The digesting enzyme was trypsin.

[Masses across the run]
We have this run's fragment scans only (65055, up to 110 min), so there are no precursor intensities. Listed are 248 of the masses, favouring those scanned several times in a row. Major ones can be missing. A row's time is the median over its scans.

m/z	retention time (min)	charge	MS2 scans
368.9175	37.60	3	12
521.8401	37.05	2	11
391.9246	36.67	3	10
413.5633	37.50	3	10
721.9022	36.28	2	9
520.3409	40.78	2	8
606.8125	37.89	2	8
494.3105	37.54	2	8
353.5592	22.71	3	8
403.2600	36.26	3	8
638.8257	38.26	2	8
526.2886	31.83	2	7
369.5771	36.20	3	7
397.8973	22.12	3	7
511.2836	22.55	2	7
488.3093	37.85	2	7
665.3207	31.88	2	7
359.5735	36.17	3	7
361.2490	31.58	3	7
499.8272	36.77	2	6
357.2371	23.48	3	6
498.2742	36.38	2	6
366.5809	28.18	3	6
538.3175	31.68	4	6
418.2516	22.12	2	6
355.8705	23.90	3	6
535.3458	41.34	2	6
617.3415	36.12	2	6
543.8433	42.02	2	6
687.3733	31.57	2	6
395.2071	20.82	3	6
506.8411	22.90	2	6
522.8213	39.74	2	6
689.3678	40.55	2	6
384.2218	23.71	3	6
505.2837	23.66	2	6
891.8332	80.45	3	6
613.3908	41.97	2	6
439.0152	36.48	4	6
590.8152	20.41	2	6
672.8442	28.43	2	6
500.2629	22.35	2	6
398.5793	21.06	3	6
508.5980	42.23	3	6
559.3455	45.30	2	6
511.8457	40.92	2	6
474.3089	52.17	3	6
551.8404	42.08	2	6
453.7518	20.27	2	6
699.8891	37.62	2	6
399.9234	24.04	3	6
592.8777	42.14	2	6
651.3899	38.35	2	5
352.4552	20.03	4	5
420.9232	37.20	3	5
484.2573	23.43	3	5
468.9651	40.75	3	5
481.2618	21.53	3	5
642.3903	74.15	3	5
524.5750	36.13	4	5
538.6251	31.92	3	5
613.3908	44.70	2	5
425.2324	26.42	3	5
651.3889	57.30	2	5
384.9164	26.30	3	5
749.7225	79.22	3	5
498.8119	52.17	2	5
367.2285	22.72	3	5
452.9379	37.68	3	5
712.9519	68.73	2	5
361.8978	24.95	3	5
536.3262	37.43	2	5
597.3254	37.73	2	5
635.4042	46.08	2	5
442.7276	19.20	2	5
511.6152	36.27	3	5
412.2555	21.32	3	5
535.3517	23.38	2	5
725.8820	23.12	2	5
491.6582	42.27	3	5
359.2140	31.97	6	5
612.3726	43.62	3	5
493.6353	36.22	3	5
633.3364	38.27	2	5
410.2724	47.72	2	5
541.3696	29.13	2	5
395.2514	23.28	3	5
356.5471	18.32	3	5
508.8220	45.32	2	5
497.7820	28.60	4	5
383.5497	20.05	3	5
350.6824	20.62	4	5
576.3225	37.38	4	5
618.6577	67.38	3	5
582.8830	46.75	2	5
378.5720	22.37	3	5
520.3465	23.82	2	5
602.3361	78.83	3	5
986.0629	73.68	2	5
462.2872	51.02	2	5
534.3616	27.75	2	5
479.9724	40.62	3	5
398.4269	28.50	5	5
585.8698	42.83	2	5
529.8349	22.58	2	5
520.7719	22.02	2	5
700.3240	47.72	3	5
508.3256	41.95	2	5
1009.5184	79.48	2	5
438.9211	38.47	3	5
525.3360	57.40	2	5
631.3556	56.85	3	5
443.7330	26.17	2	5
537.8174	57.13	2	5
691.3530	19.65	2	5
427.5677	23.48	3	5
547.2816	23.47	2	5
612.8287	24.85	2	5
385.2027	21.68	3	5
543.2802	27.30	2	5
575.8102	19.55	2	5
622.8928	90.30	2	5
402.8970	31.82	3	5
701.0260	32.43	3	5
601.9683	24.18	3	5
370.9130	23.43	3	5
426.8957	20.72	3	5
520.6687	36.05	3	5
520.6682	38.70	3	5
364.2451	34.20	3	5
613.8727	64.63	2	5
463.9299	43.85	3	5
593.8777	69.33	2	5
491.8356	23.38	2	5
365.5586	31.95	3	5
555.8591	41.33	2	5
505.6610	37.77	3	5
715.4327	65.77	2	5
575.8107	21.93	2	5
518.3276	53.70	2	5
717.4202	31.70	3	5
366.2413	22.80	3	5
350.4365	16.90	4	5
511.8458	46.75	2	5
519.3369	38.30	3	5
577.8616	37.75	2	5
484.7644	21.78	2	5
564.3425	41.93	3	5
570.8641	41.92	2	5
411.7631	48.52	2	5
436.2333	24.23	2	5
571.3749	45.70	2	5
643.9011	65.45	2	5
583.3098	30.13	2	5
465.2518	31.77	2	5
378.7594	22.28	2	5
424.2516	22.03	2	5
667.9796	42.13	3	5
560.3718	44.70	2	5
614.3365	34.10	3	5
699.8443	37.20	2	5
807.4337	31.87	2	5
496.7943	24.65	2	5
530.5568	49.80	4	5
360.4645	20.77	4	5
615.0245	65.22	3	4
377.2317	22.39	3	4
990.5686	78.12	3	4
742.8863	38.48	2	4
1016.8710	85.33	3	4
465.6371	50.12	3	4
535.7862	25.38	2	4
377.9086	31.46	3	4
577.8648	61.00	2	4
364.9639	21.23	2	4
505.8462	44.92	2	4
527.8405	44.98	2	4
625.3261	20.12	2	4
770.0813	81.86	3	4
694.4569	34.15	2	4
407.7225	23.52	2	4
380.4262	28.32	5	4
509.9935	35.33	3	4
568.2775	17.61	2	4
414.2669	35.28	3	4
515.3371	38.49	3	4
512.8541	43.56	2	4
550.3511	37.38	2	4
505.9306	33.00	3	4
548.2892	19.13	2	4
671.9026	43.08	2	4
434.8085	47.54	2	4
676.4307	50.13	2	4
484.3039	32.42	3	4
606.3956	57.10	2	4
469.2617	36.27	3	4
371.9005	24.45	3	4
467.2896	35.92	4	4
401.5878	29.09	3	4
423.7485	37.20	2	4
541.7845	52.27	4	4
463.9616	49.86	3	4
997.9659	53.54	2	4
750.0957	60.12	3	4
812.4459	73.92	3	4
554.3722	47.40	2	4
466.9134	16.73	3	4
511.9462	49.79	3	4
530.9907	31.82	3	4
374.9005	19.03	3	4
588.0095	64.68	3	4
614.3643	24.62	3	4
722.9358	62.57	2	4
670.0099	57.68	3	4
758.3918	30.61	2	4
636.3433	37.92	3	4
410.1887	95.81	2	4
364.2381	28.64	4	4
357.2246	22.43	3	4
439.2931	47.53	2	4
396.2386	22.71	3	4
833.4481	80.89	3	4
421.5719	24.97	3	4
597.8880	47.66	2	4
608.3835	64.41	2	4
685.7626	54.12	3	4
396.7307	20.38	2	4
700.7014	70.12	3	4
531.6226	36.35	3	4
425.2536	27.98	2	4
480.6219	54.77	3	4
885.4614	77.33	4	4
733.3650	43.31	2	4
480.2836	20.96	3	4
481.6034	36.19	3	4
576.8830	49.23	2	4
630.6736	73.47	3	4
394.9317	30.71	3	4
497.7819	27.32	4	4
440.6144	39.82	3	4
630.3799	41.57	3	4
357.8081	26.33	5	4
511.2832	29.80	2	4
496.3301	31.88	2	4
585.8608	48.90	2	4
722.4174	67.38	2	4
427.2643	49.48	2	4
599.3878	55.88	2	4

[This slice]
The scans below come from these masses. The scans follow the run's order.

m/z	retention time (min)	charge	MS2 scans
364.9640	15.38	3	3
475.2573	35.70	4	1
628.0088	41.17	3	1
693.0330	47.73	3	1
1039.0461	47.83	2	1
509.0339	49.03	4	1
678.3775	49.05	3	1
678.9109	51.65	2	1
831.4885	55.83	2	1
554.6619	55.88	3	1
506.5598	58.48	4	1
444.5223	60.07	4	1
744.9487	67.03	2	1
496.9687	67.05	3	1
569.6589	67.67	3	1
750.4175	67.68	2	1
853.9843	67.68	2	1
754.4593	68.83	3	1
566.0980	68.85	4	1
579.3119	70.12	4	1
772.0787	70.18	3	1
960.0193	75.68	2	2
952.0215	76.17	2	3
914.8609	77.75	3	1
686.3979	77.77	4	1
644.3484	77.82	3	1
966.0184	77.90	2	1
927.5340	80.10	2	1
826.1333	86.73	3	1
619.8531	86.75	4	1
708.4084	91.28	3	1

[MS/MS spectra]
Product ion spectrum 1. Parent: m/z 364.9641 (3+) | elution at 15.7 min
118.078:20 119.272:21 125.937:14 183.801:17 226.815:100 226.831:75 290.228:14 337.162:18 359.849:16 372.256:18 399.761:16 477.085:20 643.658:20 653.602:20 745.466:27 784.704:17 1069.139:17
Assignments: no ion series assigned
Hits: no confident match

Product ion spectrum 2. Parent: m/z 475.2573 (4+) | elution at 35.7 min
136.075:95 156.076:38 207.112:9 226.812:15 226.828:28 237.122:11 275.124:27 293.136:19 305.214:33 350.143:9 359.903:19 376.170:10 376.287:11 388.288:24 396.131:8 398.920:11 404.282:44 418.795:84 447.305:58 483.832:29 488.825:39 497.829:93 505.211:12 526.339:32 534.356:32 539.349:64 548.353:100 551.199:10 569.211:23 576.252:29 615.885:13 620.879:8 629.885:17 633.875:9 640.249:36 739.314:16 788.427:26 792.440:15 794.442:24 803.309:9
Assignments: y1 156.076, y2 293.136, y4 569.211, y5 640.249, y6 803.309, b1 404.282, b2++ 418.795, b3++ 447.305, b4++ 497.829, b5++ 548.353, b6++ 629.885, y2-H2O 275.124, y3-CH4SO 376.170, y4-CH4SO 505.211, y4-H2O 551.199, y5-CH4SO 576.252, y6-CH4SO 739.314, b4-H2O++ 488.825, b5-H2O++ 539.349, b6-H2O++ 620.879, b9-H2O++ 794.442, a1 376.287, Y immonium 136.075, cleaved tag 305.214
Hits: {"[+304.2071]-VK[+304.2071]GTTYAEM[+15.9949]HH": "confident"}

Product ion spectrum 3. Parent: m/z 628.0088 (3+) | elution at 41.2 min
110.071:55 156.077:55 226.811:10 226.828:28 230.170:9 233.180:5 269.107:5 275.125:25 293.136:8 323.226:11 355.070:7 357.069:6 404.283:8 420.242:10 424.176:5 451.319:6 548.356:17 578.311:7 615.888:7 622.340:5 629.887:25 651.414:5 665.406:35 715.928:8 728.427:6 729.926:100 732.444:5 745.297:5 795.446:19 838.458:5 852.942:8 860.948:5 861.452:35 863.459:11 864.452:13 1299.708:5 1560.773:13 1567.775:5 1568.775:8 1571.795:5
Against scan 2, this peptide measures about 16.00 Da lighter. Shared peaks include that scan's b1, b5++, b6++, y1 and y2.
Assignments: y1 156.077, y2 293.136, y3 424.176, b1 404.283, b5++ 548.356, b6++ 629.887, b7++ 665.406, b8++ 729.926, b9++ 795.446, y2-H2O 275.125, precursor-NH3+++ 622.340, int(MH) 269.107, H immonium 110.071
Hits: {"[+304.2071]-VK[+304.2071]GTTYAEMHH": "confident"}

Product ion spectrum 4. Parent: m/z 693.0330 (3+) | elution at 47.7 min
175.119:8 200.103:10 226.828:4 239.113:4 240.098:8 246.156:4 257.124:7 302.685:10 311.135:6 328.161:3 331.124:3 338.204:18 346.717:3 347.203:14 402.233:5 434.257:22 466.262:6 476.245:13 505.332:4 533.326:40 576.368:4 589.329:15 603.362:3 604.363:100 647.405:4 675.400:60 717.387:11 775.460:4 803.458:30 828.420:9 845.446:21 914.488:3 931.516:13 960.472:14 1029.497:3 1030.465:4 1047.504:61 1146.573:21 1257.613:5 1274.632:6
Assignments: y1 175.119, y2 246.156, y3 347.203, y4 476.245, y5 589.329, y6 717.387, y7 845.446, y8 960.472, y9 1047.504, y10 1146.573, y11 1274.632, b1 434.257, b2 533.326, b3 604.363, b4 675.400, b5 803.458, b6 931.516, y7-NH3 828.420, y9-H2O 1029.497, y11-NH3 1257.613, b6-NH3 914.488, a2 505.332, a3 576.368, a4 647.405, a5 775.460, int(AQ) 200.103, int(QQ) 257.124, int(AQQ) 328.161, int(SDQ) 331.124
Hits: {"[+304.2071]-EVAAQQVSDQQLETAR": "confident"}

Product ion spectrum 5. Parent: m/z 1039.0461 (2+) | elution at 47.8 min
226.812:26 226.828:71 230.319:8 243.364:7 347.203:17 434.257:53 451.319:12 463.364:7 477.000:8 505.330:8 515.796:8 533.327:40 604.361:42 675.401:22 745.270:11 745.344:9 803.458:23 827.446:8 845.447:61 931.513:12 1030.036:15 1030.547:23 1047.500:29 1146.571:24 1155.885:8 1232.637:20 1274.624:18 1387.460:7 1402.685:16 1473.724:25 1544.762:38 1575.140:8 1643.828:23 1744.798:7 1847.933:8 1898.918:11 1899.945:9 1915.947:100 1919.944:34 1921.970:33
Same neutral mass as scan 4, in a different charge state and at about the same time. The peaks in common include that scan's b4, b5, b6, y3, y7, y9, y10 and y11.
Assignments: y3 347.203, y7 845.447, y9 1047.500, y10 1146.571, y11 1274.624, y12 1402.685, y13 1473.724, y14 1544.762, y15 1643.828, b1 434.257, b2 533.327, b3 604.361, b4 675.401, b5 803.458, b6 931.513, b9 1232.637, a2 505.330, precursor-H2O++ 1030.036
Hits: {"[+304.2071]-EVAAQQVSDQQLETAR": "confident"}

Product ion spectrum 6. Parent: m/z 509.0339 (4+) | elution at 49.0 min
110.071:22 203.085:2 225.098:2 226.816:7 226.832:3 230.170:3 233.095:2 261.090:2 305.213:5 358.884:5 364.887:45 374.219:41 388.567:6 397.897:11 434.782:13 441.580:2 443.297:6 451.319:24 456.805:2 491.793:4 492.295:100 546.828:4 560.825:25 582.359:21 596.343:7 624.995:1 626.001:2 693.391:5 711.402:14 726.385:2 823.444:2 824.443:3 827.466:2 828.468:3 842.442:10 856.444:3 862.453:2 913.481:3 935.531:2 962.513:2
Assignments: y1 451.319, y2 582.359, y3 711.402, y4 842.442, y5 913.481, b2++ 434.782, b3++ 492.295, b4++ 560.825, b4+++ 374.219, b5++ 596.343, b5+++ 397.897, b6+++ 441.580, b7++ 726.385, y3-H2O 693.391, int(AM) 203.085, int(ME-CO) 233.095, int(ME) 261.090, H immonium 110.071, cleaved tag 305.213
Hits: {"[+304.2071]-MK[+304.2071]DHAMEMK[+304.2071]": "confident"}

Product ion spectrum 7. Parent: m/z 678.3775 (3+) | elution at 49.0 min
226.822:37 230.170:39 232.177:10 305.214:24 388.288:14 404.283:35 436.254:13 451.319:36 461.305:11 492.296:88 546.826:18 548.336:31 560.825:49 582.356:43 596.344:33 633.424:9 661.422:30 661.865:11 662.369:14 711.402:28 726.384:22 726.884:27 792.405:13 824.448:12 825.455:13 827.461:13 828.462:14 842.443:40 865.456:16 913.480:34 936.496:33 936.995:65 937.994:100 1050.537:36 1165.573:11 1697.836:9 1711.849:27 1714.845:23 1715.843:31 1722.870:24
Same neutral mass as scan 6, in a different charge state and at about the same time. The peaks in common include that scan's b4++, b5++, b7++, y1, y2, y3, y4 and y5.
Assignments: y1 451.319, y2 582.356, y3 711.402, y4 842.443, y5 913.480, y6 1050.537, y7 1165.573, b1 436.254, b3++ 492.296, b4++ 560.825, b5++ 596.344, b6++ 661.865, b7++ 726.384, int(K[+304.2071]D) 548.336, cleaved tag 305.214, b6++ 13C 662.369, b7++ 13C 726.884
Hits: {"[+304.2071]-MK[+304.2071]DHAMEMK[+304.2071]": "confident"}

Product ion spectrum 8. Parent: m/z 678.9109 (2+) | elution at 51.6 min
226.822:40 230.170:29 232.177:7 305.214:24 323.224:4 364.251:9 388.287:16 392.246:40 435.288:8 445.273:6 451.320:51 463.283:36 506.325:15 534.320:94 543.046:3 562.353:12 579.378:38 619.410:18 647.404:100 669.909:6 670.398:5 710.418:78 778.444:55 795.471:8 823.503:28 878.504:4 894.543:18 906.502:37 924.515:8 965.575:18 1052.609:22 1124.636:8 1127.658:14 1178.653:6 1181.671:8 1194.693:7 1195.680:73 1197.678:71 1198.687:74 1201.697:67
Assignments: y1 451.320, y2 579.378, y3 710.418, y4 823.503, y5 894.543, y6 965.575, b1 392.246, b2 463.283, b3 534.320, b4 647.404, b5 778.444, b6 906.502, y2-NH3 562.353, b2-H2O 445.273, a1 364.251, a2 435.288, a3 506.325, a4 619.410, a6 878.504, precursor-H2O++ 669.909, precursor-NH3++ 670.398, cleaved tag 305.214
Hits: {"[+304.2071]-SAAIMQK[+304.2071]": "confident"}

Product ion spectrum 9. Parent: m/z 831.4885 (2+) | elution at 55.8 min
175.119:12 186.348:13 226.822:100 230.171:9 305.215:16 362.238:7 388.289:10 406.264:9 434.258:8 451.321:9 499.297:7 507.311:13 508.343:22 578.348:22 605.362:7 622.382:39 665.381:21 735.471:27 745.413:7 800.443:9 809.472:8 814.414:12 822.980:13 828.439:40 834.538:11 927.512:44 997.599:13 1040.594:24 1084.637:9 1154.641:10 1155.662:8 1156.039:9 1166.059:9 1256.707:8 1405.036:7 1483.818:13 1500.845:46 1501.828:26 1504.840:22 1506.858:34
Assignments: y1 451.321, y2 508.343, y3 622.382, y4 735.471, y5 834.538, y6 997.599, y6++ 499.297, y7 1084.637, y8 1155.662, y9 1256.707, b1 406.264, b2 507.311, b3 578.348, b4 665.381, b5 828.439, b6 927.512, b7 1040.594, b8 1154.641, y3-NH3 605.362, a5 800.443, precursor-NH3++ 822.980, cleaved tag 305.215
Hits: {"[+304.2071]-TTASYVINGK[+304.2071]": "confident"}

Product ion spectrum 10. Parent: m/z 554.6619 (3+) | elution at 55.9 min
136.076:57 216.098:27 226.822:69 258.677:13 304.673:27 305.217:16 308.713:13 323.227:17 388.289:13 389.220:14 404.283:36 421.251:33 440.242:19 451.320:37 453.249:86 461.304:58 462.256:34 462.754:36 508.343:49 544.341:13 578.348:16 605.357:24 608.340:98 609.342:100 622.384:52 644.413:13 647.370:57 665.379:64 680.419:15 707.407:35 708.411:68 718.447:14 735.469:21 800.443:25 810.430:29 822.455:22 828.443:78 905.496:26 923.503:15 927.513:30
The same neutral mass as scan 9, at another charge and at about the same time. Shared peaks include scan 9's b3, b4, b5, b6, y1, y2, y3 and y4.
Assignments: y1 451.320, y2 508.343, y3 622.384, y4 735.469, b3 578.348, b4 665.379, b5 828.443, b6 927.513, y3-NH3 605.357, y4-NH3 718.447, b4-H2O 647.370, b5-H2O 810.430, a5 800.443, Y immonium 136.076, cleaved tag 305.217
Hits: {"[+304.2071]-TTASYVINGK[+304.2071]": "confident"}

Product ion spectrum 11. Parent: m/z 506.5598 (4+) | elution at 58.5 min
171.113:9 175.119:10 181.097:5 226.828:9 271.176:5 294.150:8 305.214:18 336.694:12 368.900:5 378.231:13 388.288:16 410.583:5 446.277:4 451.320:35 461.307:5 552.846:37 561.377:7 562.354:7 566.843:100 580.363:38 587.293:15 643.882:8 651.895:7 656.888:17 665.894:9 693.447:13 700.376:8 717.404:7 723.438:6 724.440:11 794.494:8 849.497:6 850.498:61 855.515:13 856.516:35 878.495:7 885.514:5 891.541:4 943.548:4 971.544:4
Assignments: y1 451.320, y2 580.363, y3 693.447, y4 794.494, y5 891.541, y5++ 446.277, b5 587.293, b5++ 294.150, b6 700.376, b7++ 566.843, b7+++ 378.231, b8+++ 410.583, b9++ 665.894, y2-H2O 562.354, b9-H2O++ 656.888, cleaved tag 305.214
Hits: {"PGRFELK[+304.2071]PTLEK[+304.2071]": "confident"}

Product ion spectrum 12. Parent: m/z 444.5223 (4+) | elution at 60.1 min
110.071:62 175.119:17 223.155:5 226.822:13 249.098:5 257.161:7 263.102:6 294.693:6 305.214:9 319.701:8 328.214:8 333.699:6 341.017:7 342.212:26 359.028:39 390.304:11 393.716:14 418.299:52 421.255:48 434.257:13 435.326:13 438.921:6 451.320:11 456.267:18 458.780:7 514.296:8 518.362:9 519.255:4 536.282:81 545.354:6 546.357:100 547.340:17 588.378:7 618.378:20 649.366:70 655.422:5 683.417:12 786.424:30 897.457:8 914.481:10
Assignments: y1 451.320, y2 588.378, y2++ 294.693, y6++ 458.780, b1 434.257, b2 547.340, b3 618.378, y7-NH3++ 514.296, H immonium 110.071, cleaved tag 305.214
Hits: {"[+304.2071]-ELALQSGLAHK[+304.2071]": "confident"}
Apparently also in the isolation window: [+304.2071]-LQHIDFVR, 3+, precursor 444.60. Ions: y1 175.119, y3 421.255, y4 536.282, b2 546.357, y5 649.366, b3 683.417, y6 786.424, y7 914.481

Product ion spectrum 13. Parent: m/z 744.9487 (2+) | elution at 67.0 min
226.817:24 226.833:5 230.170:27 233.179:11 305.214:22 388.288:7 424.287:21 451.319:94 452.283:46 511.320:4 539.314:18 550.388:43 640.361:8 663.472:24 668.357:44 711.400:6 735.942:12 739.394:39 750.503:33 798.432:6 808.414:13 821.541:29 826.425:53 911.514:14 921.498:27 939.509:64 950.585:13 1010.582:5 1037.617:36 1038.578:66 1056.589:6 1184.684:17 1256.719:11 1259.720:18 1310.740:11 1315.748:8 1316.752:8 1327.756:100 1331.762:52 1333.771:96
Assignments: y1 451.319, y2 550.388, y3 663.472, y4 750.503, y5 821.541, y6 950.585, y7 1037.617, b1 452.283, b2 539.314, b3 668.357, b4 739.394, b5 826.425, b6 939.509, b7 1038.578, b5-H2O 808.414, b6-H2O 921.498, a1 424.287, a2 511.320, a3 640.361, a4 711.400, a5 798.432, a6 911.514, a7 1010.582, precursor-H2O++ 735.942, cleaved tag 305.214
Hits: {"[+304.2071]-FSEASLVK[+304.2071]": "confident"}

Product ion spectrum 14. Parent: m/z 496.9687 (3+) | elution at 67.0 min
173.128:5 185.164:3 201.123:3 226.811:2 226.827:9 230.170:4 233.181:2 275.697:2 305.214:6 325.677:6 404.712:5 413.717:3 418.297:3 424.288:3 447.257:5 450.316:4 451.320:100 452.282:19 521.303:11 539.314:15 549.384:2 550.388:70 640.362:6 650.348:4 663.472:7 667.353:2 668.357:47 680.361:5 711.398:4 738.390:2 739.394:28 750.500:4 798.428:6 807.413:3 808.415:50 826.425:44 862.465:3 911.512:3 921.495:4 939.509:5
The same neutral mass as scan 13, in a different charge state and at about the same time. The peaks in common include that scan's b3, b4, b5, b6, y1, y2, y3 and y4.
Assignments: y1 451.320, y2 550.388, y2++ 275.697, y3 663.472, y4 750.500, b1 452.282, b2 539.314, b3 668.357, b4 739.394, b5 826.425, b6 939.509, b2-H2O 521.303, b3-H2O 650.348, b5-H2O 808.415, b6-H2O 921.495, a1 424.288, a3 640.362, a4 711.398, a5 798.428, a6 911.512, int(SL-CO) 173.128, int(SL) 201.123, cleaved tag 305.214
Hits: {"[+304.2071]-FSEASLVK[+304.2071]": "confident"}

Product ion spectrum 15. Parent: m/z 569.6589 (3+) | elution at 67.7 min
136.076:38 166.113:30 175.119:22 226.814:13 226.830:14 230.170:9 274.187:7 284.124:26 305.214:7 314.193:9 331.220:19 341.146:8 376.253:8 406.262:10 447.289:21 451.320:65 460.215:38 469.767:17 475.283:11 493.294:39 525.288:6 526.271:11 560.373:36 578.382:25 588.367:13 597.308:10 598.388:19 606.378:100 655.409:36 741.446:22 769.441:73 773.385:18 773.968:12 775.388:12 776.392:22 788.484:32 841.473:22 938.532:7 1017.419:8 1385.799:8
Assignments: y1 451.320, y2 598.388, y3 655.409, y5 841.473, y6 938.532, y6++ 469.767, b1 406.262, b2 493.294, b3 606.378, b4 769.441, b2-H2O 475.283, b3-H2O 588.367, a3 578.382, a4 741.446, int(PAD) 284.124, int(PADG) 341.146, Y immonium 136.076, cleaved tag 305.214
Hits: {"[+304.2071]-TSLYPADGFK[+304.2071]": "confident"}

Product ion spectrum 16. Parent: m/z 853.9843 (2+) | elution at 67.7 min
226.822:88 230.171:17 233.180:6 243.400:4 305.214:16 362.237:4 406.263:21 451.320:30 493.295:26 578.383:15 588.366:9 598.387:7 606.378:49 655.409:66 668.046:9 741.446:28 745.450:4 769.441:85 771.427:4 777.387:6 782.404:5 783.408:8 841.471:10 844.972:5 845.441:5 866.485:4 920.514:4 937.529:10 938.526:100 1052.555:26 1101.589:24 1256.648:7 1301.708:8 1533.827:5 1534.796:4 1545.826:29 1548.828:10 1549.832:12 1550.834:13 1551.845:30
The same neutral mass as scan 15, at another charge and at about the same time. Shared peaks include that scan's b2, b3, b4, y1, y2, y3, y5 and y6.
Assignments: y1 451.320, y2 598.387, y3 655.409, y5 841.471, y6 938.526, y7 1101.589, y9 1301.708, b1 406.263, b2 493.295, b3 606.378, b4 769.441, b5 866.485, b6 937.529, b7 1052.555, b9 1256.648, y6-H2O 920.514, b3-H2O 588.366, a3 578.383, a4 741.446, precursor-H2O++ 844.972, cleaved tag 305.214
Hits: {"[+304.2071]-TSLYPADGFK[+304.2071]": "confident"}

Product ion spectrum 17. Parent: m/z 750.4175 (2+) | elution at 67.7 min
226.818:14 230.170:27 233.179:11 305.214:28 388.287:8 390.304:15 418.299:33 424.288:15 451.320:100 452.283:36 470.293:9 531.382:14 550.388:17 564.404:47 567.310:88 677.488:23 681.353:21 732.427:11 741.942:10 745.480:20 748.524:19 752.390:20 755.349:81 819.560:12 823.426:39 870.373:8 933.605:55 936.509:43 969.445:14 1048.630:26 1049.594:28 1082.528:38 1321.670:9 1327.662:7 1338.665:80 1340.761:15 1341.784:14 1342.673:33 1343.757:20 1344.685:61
Assignments: y7 755.349, y8 870.373, y9 969.445, y10 1082.528, b1 418.299, b2 531.382, b4 745.480, a1 390.304, cleaved tag 305.214
Hits: {"[+304.2071]-IIVDTYGGMAR": "fairly confident"}

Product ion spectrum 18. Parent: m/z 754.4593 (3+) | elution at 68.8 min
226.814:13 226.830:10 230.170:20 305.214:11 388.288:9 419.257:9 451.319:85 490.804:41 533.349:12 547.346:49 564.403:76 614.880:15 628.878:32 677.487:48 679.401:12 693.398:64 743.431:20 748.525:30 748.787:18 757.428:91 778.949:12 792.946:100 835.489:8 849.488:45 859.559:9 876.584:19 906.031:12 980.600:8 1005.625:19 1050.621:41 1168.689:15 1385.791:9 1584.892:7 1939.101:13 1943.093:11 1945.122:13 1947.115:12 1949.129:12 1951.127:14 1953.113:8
Assignments: y1 451.319, y2 564.403, y3 677.487, y4 748.525, y5 876.584, y6 1005.625, y7 1168.689, b1 419.257, b3 980.600, b3++ 490.804, b4++ 547.346, b5++ 628.878, b6 1385.791, b6++ 693.398, b7++ 757.428, b8 1584.892, b8++ 792.946, b9++ 849.488, b10++ 906.031, y5-NH3 859.559, precursor-NH3+++ 748.787, cleaved tag 305.214
Hits: {"[+304.2071]-NK[+304.2071]ELYEQALLK[+304.2071]": "confident"}

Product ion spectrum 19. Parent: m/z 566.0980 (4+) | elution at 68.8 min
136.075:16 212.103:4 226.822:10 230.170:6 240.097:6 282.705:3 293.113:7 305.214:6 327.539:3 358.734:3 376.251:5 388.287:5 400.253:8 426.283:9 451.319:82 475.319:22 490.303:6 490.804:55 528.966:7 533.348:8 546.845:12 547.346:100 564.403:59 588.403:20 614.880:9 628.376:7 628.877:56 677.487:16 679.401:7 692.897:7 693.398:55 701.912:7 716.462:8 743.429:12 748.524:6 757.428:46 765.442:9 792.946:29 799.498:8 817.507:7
Same neutral mass as scan 18, at another charge and at about the same time. Shared peaks include that scan's b5++, b6++, b7++, b8++, y1, y2, y3 and y4.
Assignments: y1 451.319, y2 564.403, y2++ 282.705, y3 677.487, y4 748.524, b2++ 426.283, b3++ 490.804, b4++ 547.346, b5++ 628.877, b6++ 693.398, b7++ 757.428, b8++ 792.946, int(YE) 293.113, Y immonium 136.075, cleaved tag 305.214
Hits: {"[+304.2071]-NK[+304.2071]ELYEQALLK[+304.2071]": "confident"}
Apparently also in the isolation window: [+304.2071]-AVIQTLANEK[+304.2071], 3+, precursor 565.68. Ions: b2 475.319, b3 588.403, b4 716.462, y4 765.442, b5 817.507

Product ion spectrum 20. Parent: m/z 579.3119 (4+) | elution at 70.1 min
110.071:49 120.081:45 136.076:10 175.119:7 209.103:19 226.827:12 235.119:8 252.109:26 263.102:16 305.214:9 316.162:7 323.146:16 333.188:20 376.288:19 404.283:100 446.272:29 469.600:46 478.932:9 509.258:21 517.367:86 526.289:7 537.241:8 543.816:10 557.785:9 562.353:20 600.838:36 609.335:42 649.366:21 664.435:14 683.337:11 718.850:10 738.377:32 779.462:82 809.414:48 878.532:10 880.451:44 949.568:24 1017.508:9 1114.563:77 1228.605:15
Assignments: y1 175.119, y3 333.188, y4 446.272, y5 609.335, y6 738.377, y7 809.414, y8 880.451, y9 1017.508, y9++ 509.258, y10 1114.563, y10++ 557.785, y11 1228.605, y12++ 683.337, y13++ 718.850, b1 404.283, b2 517.367, b3 664.435, b4 779.462, b5 878.532, b6 949.568, b7++ 543.816, b8++ 600.838, b9++ 649.366, b10+++ 478.932, b12+++ 526.289, y3-NH3 316.162, a1 376.288, int(AH) 209.103, int(PH) 235.119, int(HN) 252.109, int(FD) 263.102, int(AHN) 323.146, H immonium 110.071, F immonium 120.081, Y immonium 136.076, cleaved tag 305.214
Hits: {"[+304.2071]-VIFDVAHNPHAAEYLTGR": "confident"}

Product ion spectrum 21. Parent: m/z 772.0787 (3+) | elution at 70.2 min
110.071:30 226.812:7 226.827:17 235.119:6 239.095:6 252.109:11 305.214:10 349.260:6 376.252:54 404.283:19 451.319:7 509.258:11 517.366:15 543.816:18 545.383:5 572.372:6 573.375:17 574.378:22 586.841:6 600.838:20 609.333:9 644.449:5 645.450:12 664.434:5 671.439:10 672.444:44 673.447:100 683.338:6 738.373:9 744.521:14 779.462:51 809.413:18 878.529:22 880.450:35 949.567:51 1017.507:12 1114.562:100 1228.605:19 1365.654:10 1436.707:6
The same neutral mass as scan 20, in a different charge state and at about the same time. Recurring here: scan 20's y6, y7, y8, y9, y9++, y10, y11 and y12++.
Assignments: y5 609.333, y6 738.373, y7 809.413, y8 880.450, y9 1017.507, y9++ 509.258, y10 1114.562, y11 1228.605, y12 1365.654, y12++ 683.338, y13 1436.707, b1 404.283, b2 517.366, b3 664.434, b4 779.462, b5 878.529, b6 949.567, b7++ 543.816, b8++ 600.838, int(PH) 235.119, int(HN) 252.109, H immonium 110.071, cleaved tag 305.214
Hits: {"[+304.2071]-VIFDVAHNPHAAEYLTGR": "confident"}

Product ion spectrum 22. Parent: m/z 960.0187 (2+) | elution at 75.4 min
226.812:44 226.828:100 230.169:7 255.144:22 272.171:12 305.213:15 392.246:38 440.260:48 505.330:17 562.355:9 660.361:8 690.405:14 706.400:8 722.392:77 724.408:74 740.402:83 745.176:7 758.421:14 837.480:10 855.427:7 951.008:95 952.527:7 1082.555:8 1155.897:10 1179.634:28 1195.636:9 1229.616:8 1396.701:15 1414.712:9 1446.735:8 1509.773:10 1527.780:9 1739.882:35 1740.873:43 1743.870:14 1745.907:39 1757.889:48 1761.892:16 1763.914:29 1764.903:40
Assignments: no ion series assigned
Hits: unknown

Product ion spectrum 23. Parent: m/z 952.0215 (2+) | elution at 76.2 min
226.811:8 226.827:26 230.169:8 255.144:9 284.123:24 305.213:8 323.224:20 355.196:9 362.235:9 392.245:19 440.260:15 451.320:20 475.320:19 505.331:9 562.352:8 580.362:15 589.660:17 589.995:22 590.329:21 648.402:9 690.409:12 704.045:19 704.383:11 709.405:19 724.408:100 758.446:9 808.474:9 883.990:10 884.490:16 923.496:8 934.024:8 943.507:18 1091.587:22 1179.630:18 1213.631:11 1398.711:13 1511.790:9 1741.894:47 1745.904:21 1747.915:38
Assignments: y4 440.260, y7 724.408, y11 1213.631, y13 1398.711, y14 1511.790, b1 392.245, b2 505.331, b3 562.352, b4 690.409, b8 1179.630, y2-NH3 255.144, precursor-NH3++ 943.507, cleaved tag 305.213
Hits: {"[+304.2071]-SLGQFNLDGINPAPR": "fairly confident"}

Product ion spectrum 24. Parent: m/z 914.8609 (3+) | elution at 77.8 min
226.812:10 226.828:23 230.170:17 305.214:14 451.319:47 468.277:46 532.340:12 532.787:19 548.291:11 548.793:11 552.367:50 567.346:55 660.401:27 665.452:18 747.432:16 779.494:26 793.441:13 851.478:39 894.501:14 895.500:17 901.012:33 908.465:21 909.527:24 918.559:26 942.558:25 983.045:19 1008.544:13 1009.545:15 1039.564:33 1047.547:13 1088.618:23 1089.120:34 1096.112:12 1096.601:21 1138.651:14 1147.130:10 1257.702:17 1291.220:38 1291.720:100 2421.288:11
Assignments: y1 451.319, y2 552.367, y3 665.452, y4 779.494, y5 942.558, y17++ 1088.618, b1 468.277, b2 567.346, b4 793.441, b5 908.465, b6++ 532.787, b13++ 851.478, b14++ 901.012, b16++ 1039.564, b17++ 1096.112, b6-NH3 1047.547, cleaved tag 305.214, y17++ 13C 1089.120
Hits: {"[+304.2071]-YVPEDRPIVVTGAVYNLTK[+304.2071]": "confident"}

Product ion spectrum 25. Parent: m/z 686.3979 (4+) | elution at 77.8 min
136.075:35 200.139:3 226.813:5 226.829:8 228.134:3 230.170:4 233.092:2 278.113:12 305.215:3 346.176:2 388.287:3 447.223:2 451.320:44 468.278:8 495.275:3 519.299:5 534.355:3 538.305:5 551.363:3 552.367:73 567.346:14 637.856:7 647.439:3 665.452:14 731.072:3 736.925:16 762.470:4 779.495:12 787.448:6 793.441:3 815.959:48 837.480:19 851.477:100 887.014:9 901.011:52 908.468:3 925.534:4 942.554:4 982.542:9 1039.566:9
The same neutral mass as scan 24, at another charge and at about the same time. The peaks in common include that scan's b13++, b14++, b16++, y1, y2, y3, y4 and y5.
Assignments: y1 451.320, y2 552.367, y3 665.452, y4 779.495, y5 942.554, b1 468.278, b2 567.346, b4 793.441, b5 908.468, b8++ 637.856, b10++ 736.925, b11++ 787.448, b12++ 815.959, b13++ 851.477, b14++ 901.011, b15++ 982.542, b16++ 1039.566, y2-H2O 534.355, y3-H2O 647.439, y4-NH3 762.470, y5-NH3 925.534, int(NL-CO) 200.139, int(NL) 228.134, int(YN) 278.113, Y immonium 136.075, cleaved tag 305.215
Hits: {"[+304.2071]-YVPEDRPIVVTGAVYNLTK[+304.2071]": "confident"}

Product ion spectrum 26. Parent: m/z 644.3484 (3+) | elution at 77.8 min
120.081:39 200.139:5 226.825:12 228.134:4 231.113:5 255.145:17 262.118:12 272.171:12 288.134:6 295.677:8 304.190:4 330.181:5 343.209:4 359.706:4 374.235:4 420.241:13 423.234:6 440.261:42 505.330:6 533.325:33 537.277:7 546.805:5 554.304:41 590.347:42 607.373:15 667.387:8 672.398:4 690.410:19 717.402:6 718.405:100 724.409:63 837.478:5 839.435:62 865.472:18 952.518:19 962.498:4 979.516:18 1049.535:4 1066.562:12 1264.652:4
Compared with scan 23, this peptide measures about 27.99 Da heavier. Recurring here: that scan's y4 and y7. Shifted by that mass: that scan's b1 to 420.241, b2 to 533.325, b3 to 590.347, b4 to 718.405.
Assignments: y2 272.171, y3 343.209, y4 440.261, y5 554.304, y6 667.387, y7 724.409, y8 839.435, y9 952.518, y10 1066.562, b1 420.241, b2 533.325, b3 590.347, b4 718.405, b5 865.472, b6 979.516, b9 1264.652, y2-NH3 255.145, y4-NH3 423.234, y5-NH3 537.277, y10-NH3 1049.535, a2 505.330, a4 690.410, a5 837.478, int(NL-CO) 200.139, int(NL) 228.134, int(FN) 262.118, F immonium 120.081
Hits: {"[+304.2071]-S[+27.9949]LGQFNLDGINPAPR": "fairly confident"}

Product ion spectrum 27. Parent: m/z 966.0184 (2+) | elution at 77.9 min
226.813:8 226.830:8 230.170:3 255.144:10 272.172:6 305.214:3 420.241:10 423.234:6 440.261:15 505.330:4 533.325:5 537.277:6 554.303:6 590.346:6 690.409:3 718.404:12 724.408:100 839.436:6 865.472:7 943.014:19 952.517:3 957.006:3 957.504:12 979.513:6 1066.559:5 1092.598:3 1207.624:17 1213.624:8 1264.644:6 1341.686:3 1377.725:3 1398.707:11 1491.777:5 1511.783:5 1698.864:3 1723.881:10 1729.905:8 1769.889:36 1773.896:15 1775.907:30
The same neutral mass as scan 26, at another charge and at about the same time. Shared peaks include scan 26's b9, y2, y4, y5, y7, y8, y9 and y10.
Assignments: y2 272.172, y4 440.261, y5 554.303, y7 724.408, y8 839.436, y9 952.517, y10 1066.559, y11 1213.624, y12 1341.686, y13 1398.707, y14 1511.783, b1 420.241, b2 533.325, b3 590.346, b4 718.404, b5 865.472, b6 979.513, b7 1092.598, b8 1207.624, b9 1264.644, b10 1377.725, b11 1491.777, y2-NH3 255.144, y4-NH3 423.234, y5-NH3 537.277, a2 505.330, a4 690.409, precursor-H2O++ 957.006, precursor-NH3++ 957.504, cleaved tag 305.214
Hits: {"[+304.2071]-S[+27.9949]LGQFNLDGINPAPR": "fairly confident"}

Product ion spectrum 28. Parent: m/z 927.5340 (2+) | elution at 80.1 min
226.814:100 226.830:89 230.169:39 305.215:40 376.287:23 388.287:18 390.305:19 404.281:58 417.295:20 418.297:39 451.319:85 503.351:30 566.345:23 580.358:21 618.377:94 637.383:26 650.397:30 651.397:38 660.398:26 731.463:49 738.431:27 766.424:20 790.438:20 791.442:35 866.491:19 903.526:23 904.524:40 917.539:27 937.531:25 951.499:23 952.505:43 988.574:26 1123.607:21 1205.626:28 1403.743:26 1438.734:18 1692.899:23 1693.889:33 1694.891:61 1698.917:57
Assignments: y1 451.319, y2 566.345, y3 637.383, y4 738.431, y5 866.491, y6 937.531, y7 1123.607, b1 404.281, b2 503.351, b3 618.377, b4 731.463, b5 917.539, b6 988.574, b10 1403.743, a1 376.287, cleaved tag 305.215
Hits: {"[+304.2071]-VVDIWAQTADK[+304.2071]": "confident"}
Apparently also in the isolation window: [+304.2071]-IGANMIWDAEK[+304.2071], 2+, precursor 928.51. Ions: y2 580.358, y3 651.397, b4 660.398, y4 766.424, b5 791.442, b6 904.524, y5 952.505, b8 1205.626, y10 1438.734

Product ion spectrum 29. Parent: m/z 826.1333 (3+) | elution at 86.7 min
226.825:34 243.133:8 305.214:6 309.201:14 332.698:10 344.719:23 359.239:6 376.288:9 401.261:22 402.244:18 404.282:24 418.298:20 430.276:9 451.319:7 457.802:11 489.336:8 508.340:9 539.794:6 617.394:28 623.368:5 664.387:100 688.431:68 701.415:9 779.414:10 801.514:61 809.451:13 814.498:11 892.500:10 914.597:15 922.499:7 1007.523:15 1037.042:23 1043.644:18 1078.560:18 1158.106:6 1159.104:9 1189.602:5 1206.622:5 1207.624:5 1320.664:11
Assignments: y3 359.239, y4 430.276, y6 664.387, y6++ 332.698, y7 779.414, y8 892.500, y9 1007.523, y10 1078.560, y11 1206.622, y12 1320.664, b1 418.298, b2 489.336, b3 617.394, b4 688.431, b5 801.514, b6 914.597, b7 1043.644, y11-NH3 1189.602, int(IE) 243.133, cleaved tag 305.214, y11 13C 1207.624
Hits: {"[+304.2071]-IAQAIIELNQADLDPHALAR": "confident"}

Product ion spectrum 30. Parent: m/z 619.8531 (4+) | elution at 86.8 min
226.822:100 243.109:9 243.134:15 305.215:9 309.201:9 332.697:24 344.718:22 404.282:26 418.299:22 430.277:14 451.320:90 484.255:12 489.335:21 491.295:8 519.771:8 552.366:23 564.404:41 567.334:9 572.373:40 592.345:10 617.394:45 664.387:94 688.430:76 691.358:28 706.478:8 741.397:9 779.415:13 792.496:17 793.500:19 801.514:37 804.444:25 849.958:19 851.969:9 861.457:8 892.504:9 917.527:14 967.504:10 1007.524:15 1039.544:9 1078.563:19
Same neutral mass as scan 29, at another charge and at about the same time. The peaks in common include that scan's b5, y4, y6, y6++, y7, y8, y9 and y10.
Assignments: y4 430.277, y5 567.334, y6 664.387, y6++ 332.697, y7 779.415, y8 892.504, y9 1007.524, y10 1078.563, b1 418.299, b2 489.335, b3 617.394, b4 688.430, b5 801.514, cleaved tag 305.215
Hits: {"[+304.2071]-IAQAIIELNQADLDPHALAR": "confident"}

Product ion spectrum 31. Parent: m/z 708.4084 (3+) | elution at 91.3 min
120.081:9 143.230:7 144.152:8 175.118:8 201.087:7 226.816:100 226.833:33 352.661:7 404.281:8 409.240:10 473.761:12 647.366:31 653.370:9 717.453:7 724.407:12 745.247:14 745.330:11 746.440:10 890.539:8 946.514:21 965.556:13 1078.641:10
Assignments: y1 175.118, y5 653.370, y6 724.407, y8 965.556, y9 1078.641, b1 404.281, b3 647.366, b4 746.440, b6 946.514
Hits: {"[+304.2071]-VN[+0.9840]QVAEVLQLAHLLDR": "tentative", "[+304.2071]-VNQ[+0.9840]VAEVLQLAHLLDR": "tentative"}
The fragments leave the site open.

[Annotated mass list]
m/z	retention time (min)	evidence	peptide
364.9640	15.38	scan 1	unknown
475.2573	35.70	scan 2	[+304.2071]-VK[+304.2071]GTTYAEM[+15.9949]HH
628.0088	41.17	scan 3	[+304.2071]-VK[+304.2071]GTTYAEMHH
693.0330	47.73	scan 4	[+304.2071]-EVAAQQVSDQQLETAR
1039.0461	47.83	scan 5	[+304.2071]-EVAAQQVSDQQLETAR
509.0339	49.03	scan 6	[+304.2071]-MK[+304.2071]DHAMEMK[+304.2071]
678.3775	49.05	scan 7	[+304.2071]-MK[+304.2071]DHAMEMK[+304.2071]
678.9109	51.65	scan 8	[+304.2071]-SAAIMQK[+304.2071]
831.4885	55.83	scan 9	[+304.2071]-TTASYVINGK[+304.2071]
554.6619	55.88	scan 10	[+304.2071]-TTASYVINGK[+304.2071]
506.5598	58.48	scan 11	PGRFELK[+304.2071]PTLEK[+304.2071]
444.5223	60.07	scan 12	[+304.2071]-ELALQSGLAHK[+304.2071]
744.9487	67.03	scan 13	[+304.2071]-FSEASLVK[+304.2071]
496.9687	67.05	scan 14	[+304.2071]-FSEASLVK[+304.2071]
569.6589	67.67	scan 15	[+304.2071]-TSLYPADGFK[+304.2071]
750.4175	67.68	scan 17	[+304.2071]-IIVDTYGGMAR
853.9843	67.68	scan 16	[+304.2071]-TSLYPADGFK[+304.2071]
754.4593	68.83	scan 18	[+304.2071]-NK[+304.2071]ELYEQALLK[+304.2071]
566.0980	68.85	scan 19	[+304.2071]-NK[+304.2071]ELYEQALLK[+304.2071]
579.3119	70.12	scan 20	[+304.2071]-VIFDVAHNPHAAEYLTGR
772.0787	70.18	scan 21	[+304.2071]-VIFDVAHNPHAAEYLTGR
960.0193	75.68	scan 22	unknown
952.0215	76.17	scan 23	[+304.2071]-SLGQFNLDGINPAPR
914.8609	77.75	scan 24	[+304.2071]-YVPEDRPIVVTGAVYNLTK[+304.2071]
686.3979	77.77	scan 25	[+304.2071]-YVPEDRPIVVTGAVYNLTK[+304.2071]
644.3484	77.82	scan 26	[+304.2071]-S[+27.9949]LGQFNLDGINPAPR
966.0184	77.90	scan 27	[+304.2071]-S[+27.9949]LGQFNLDGINPAPR
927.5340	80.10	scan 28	[+304.2071]-VVDIWAQTADK[+304.2071]
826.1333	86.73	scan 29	[+304.2071]-IAQAIIELNQADLDPHALAR
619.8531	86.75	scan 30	[+304.2071]-IAQAIIELNQADLDPHALAR
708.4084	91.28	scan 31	[+304.2071]-VN[+0.9840]QVAEVLQLAHLLDR (site uncertain)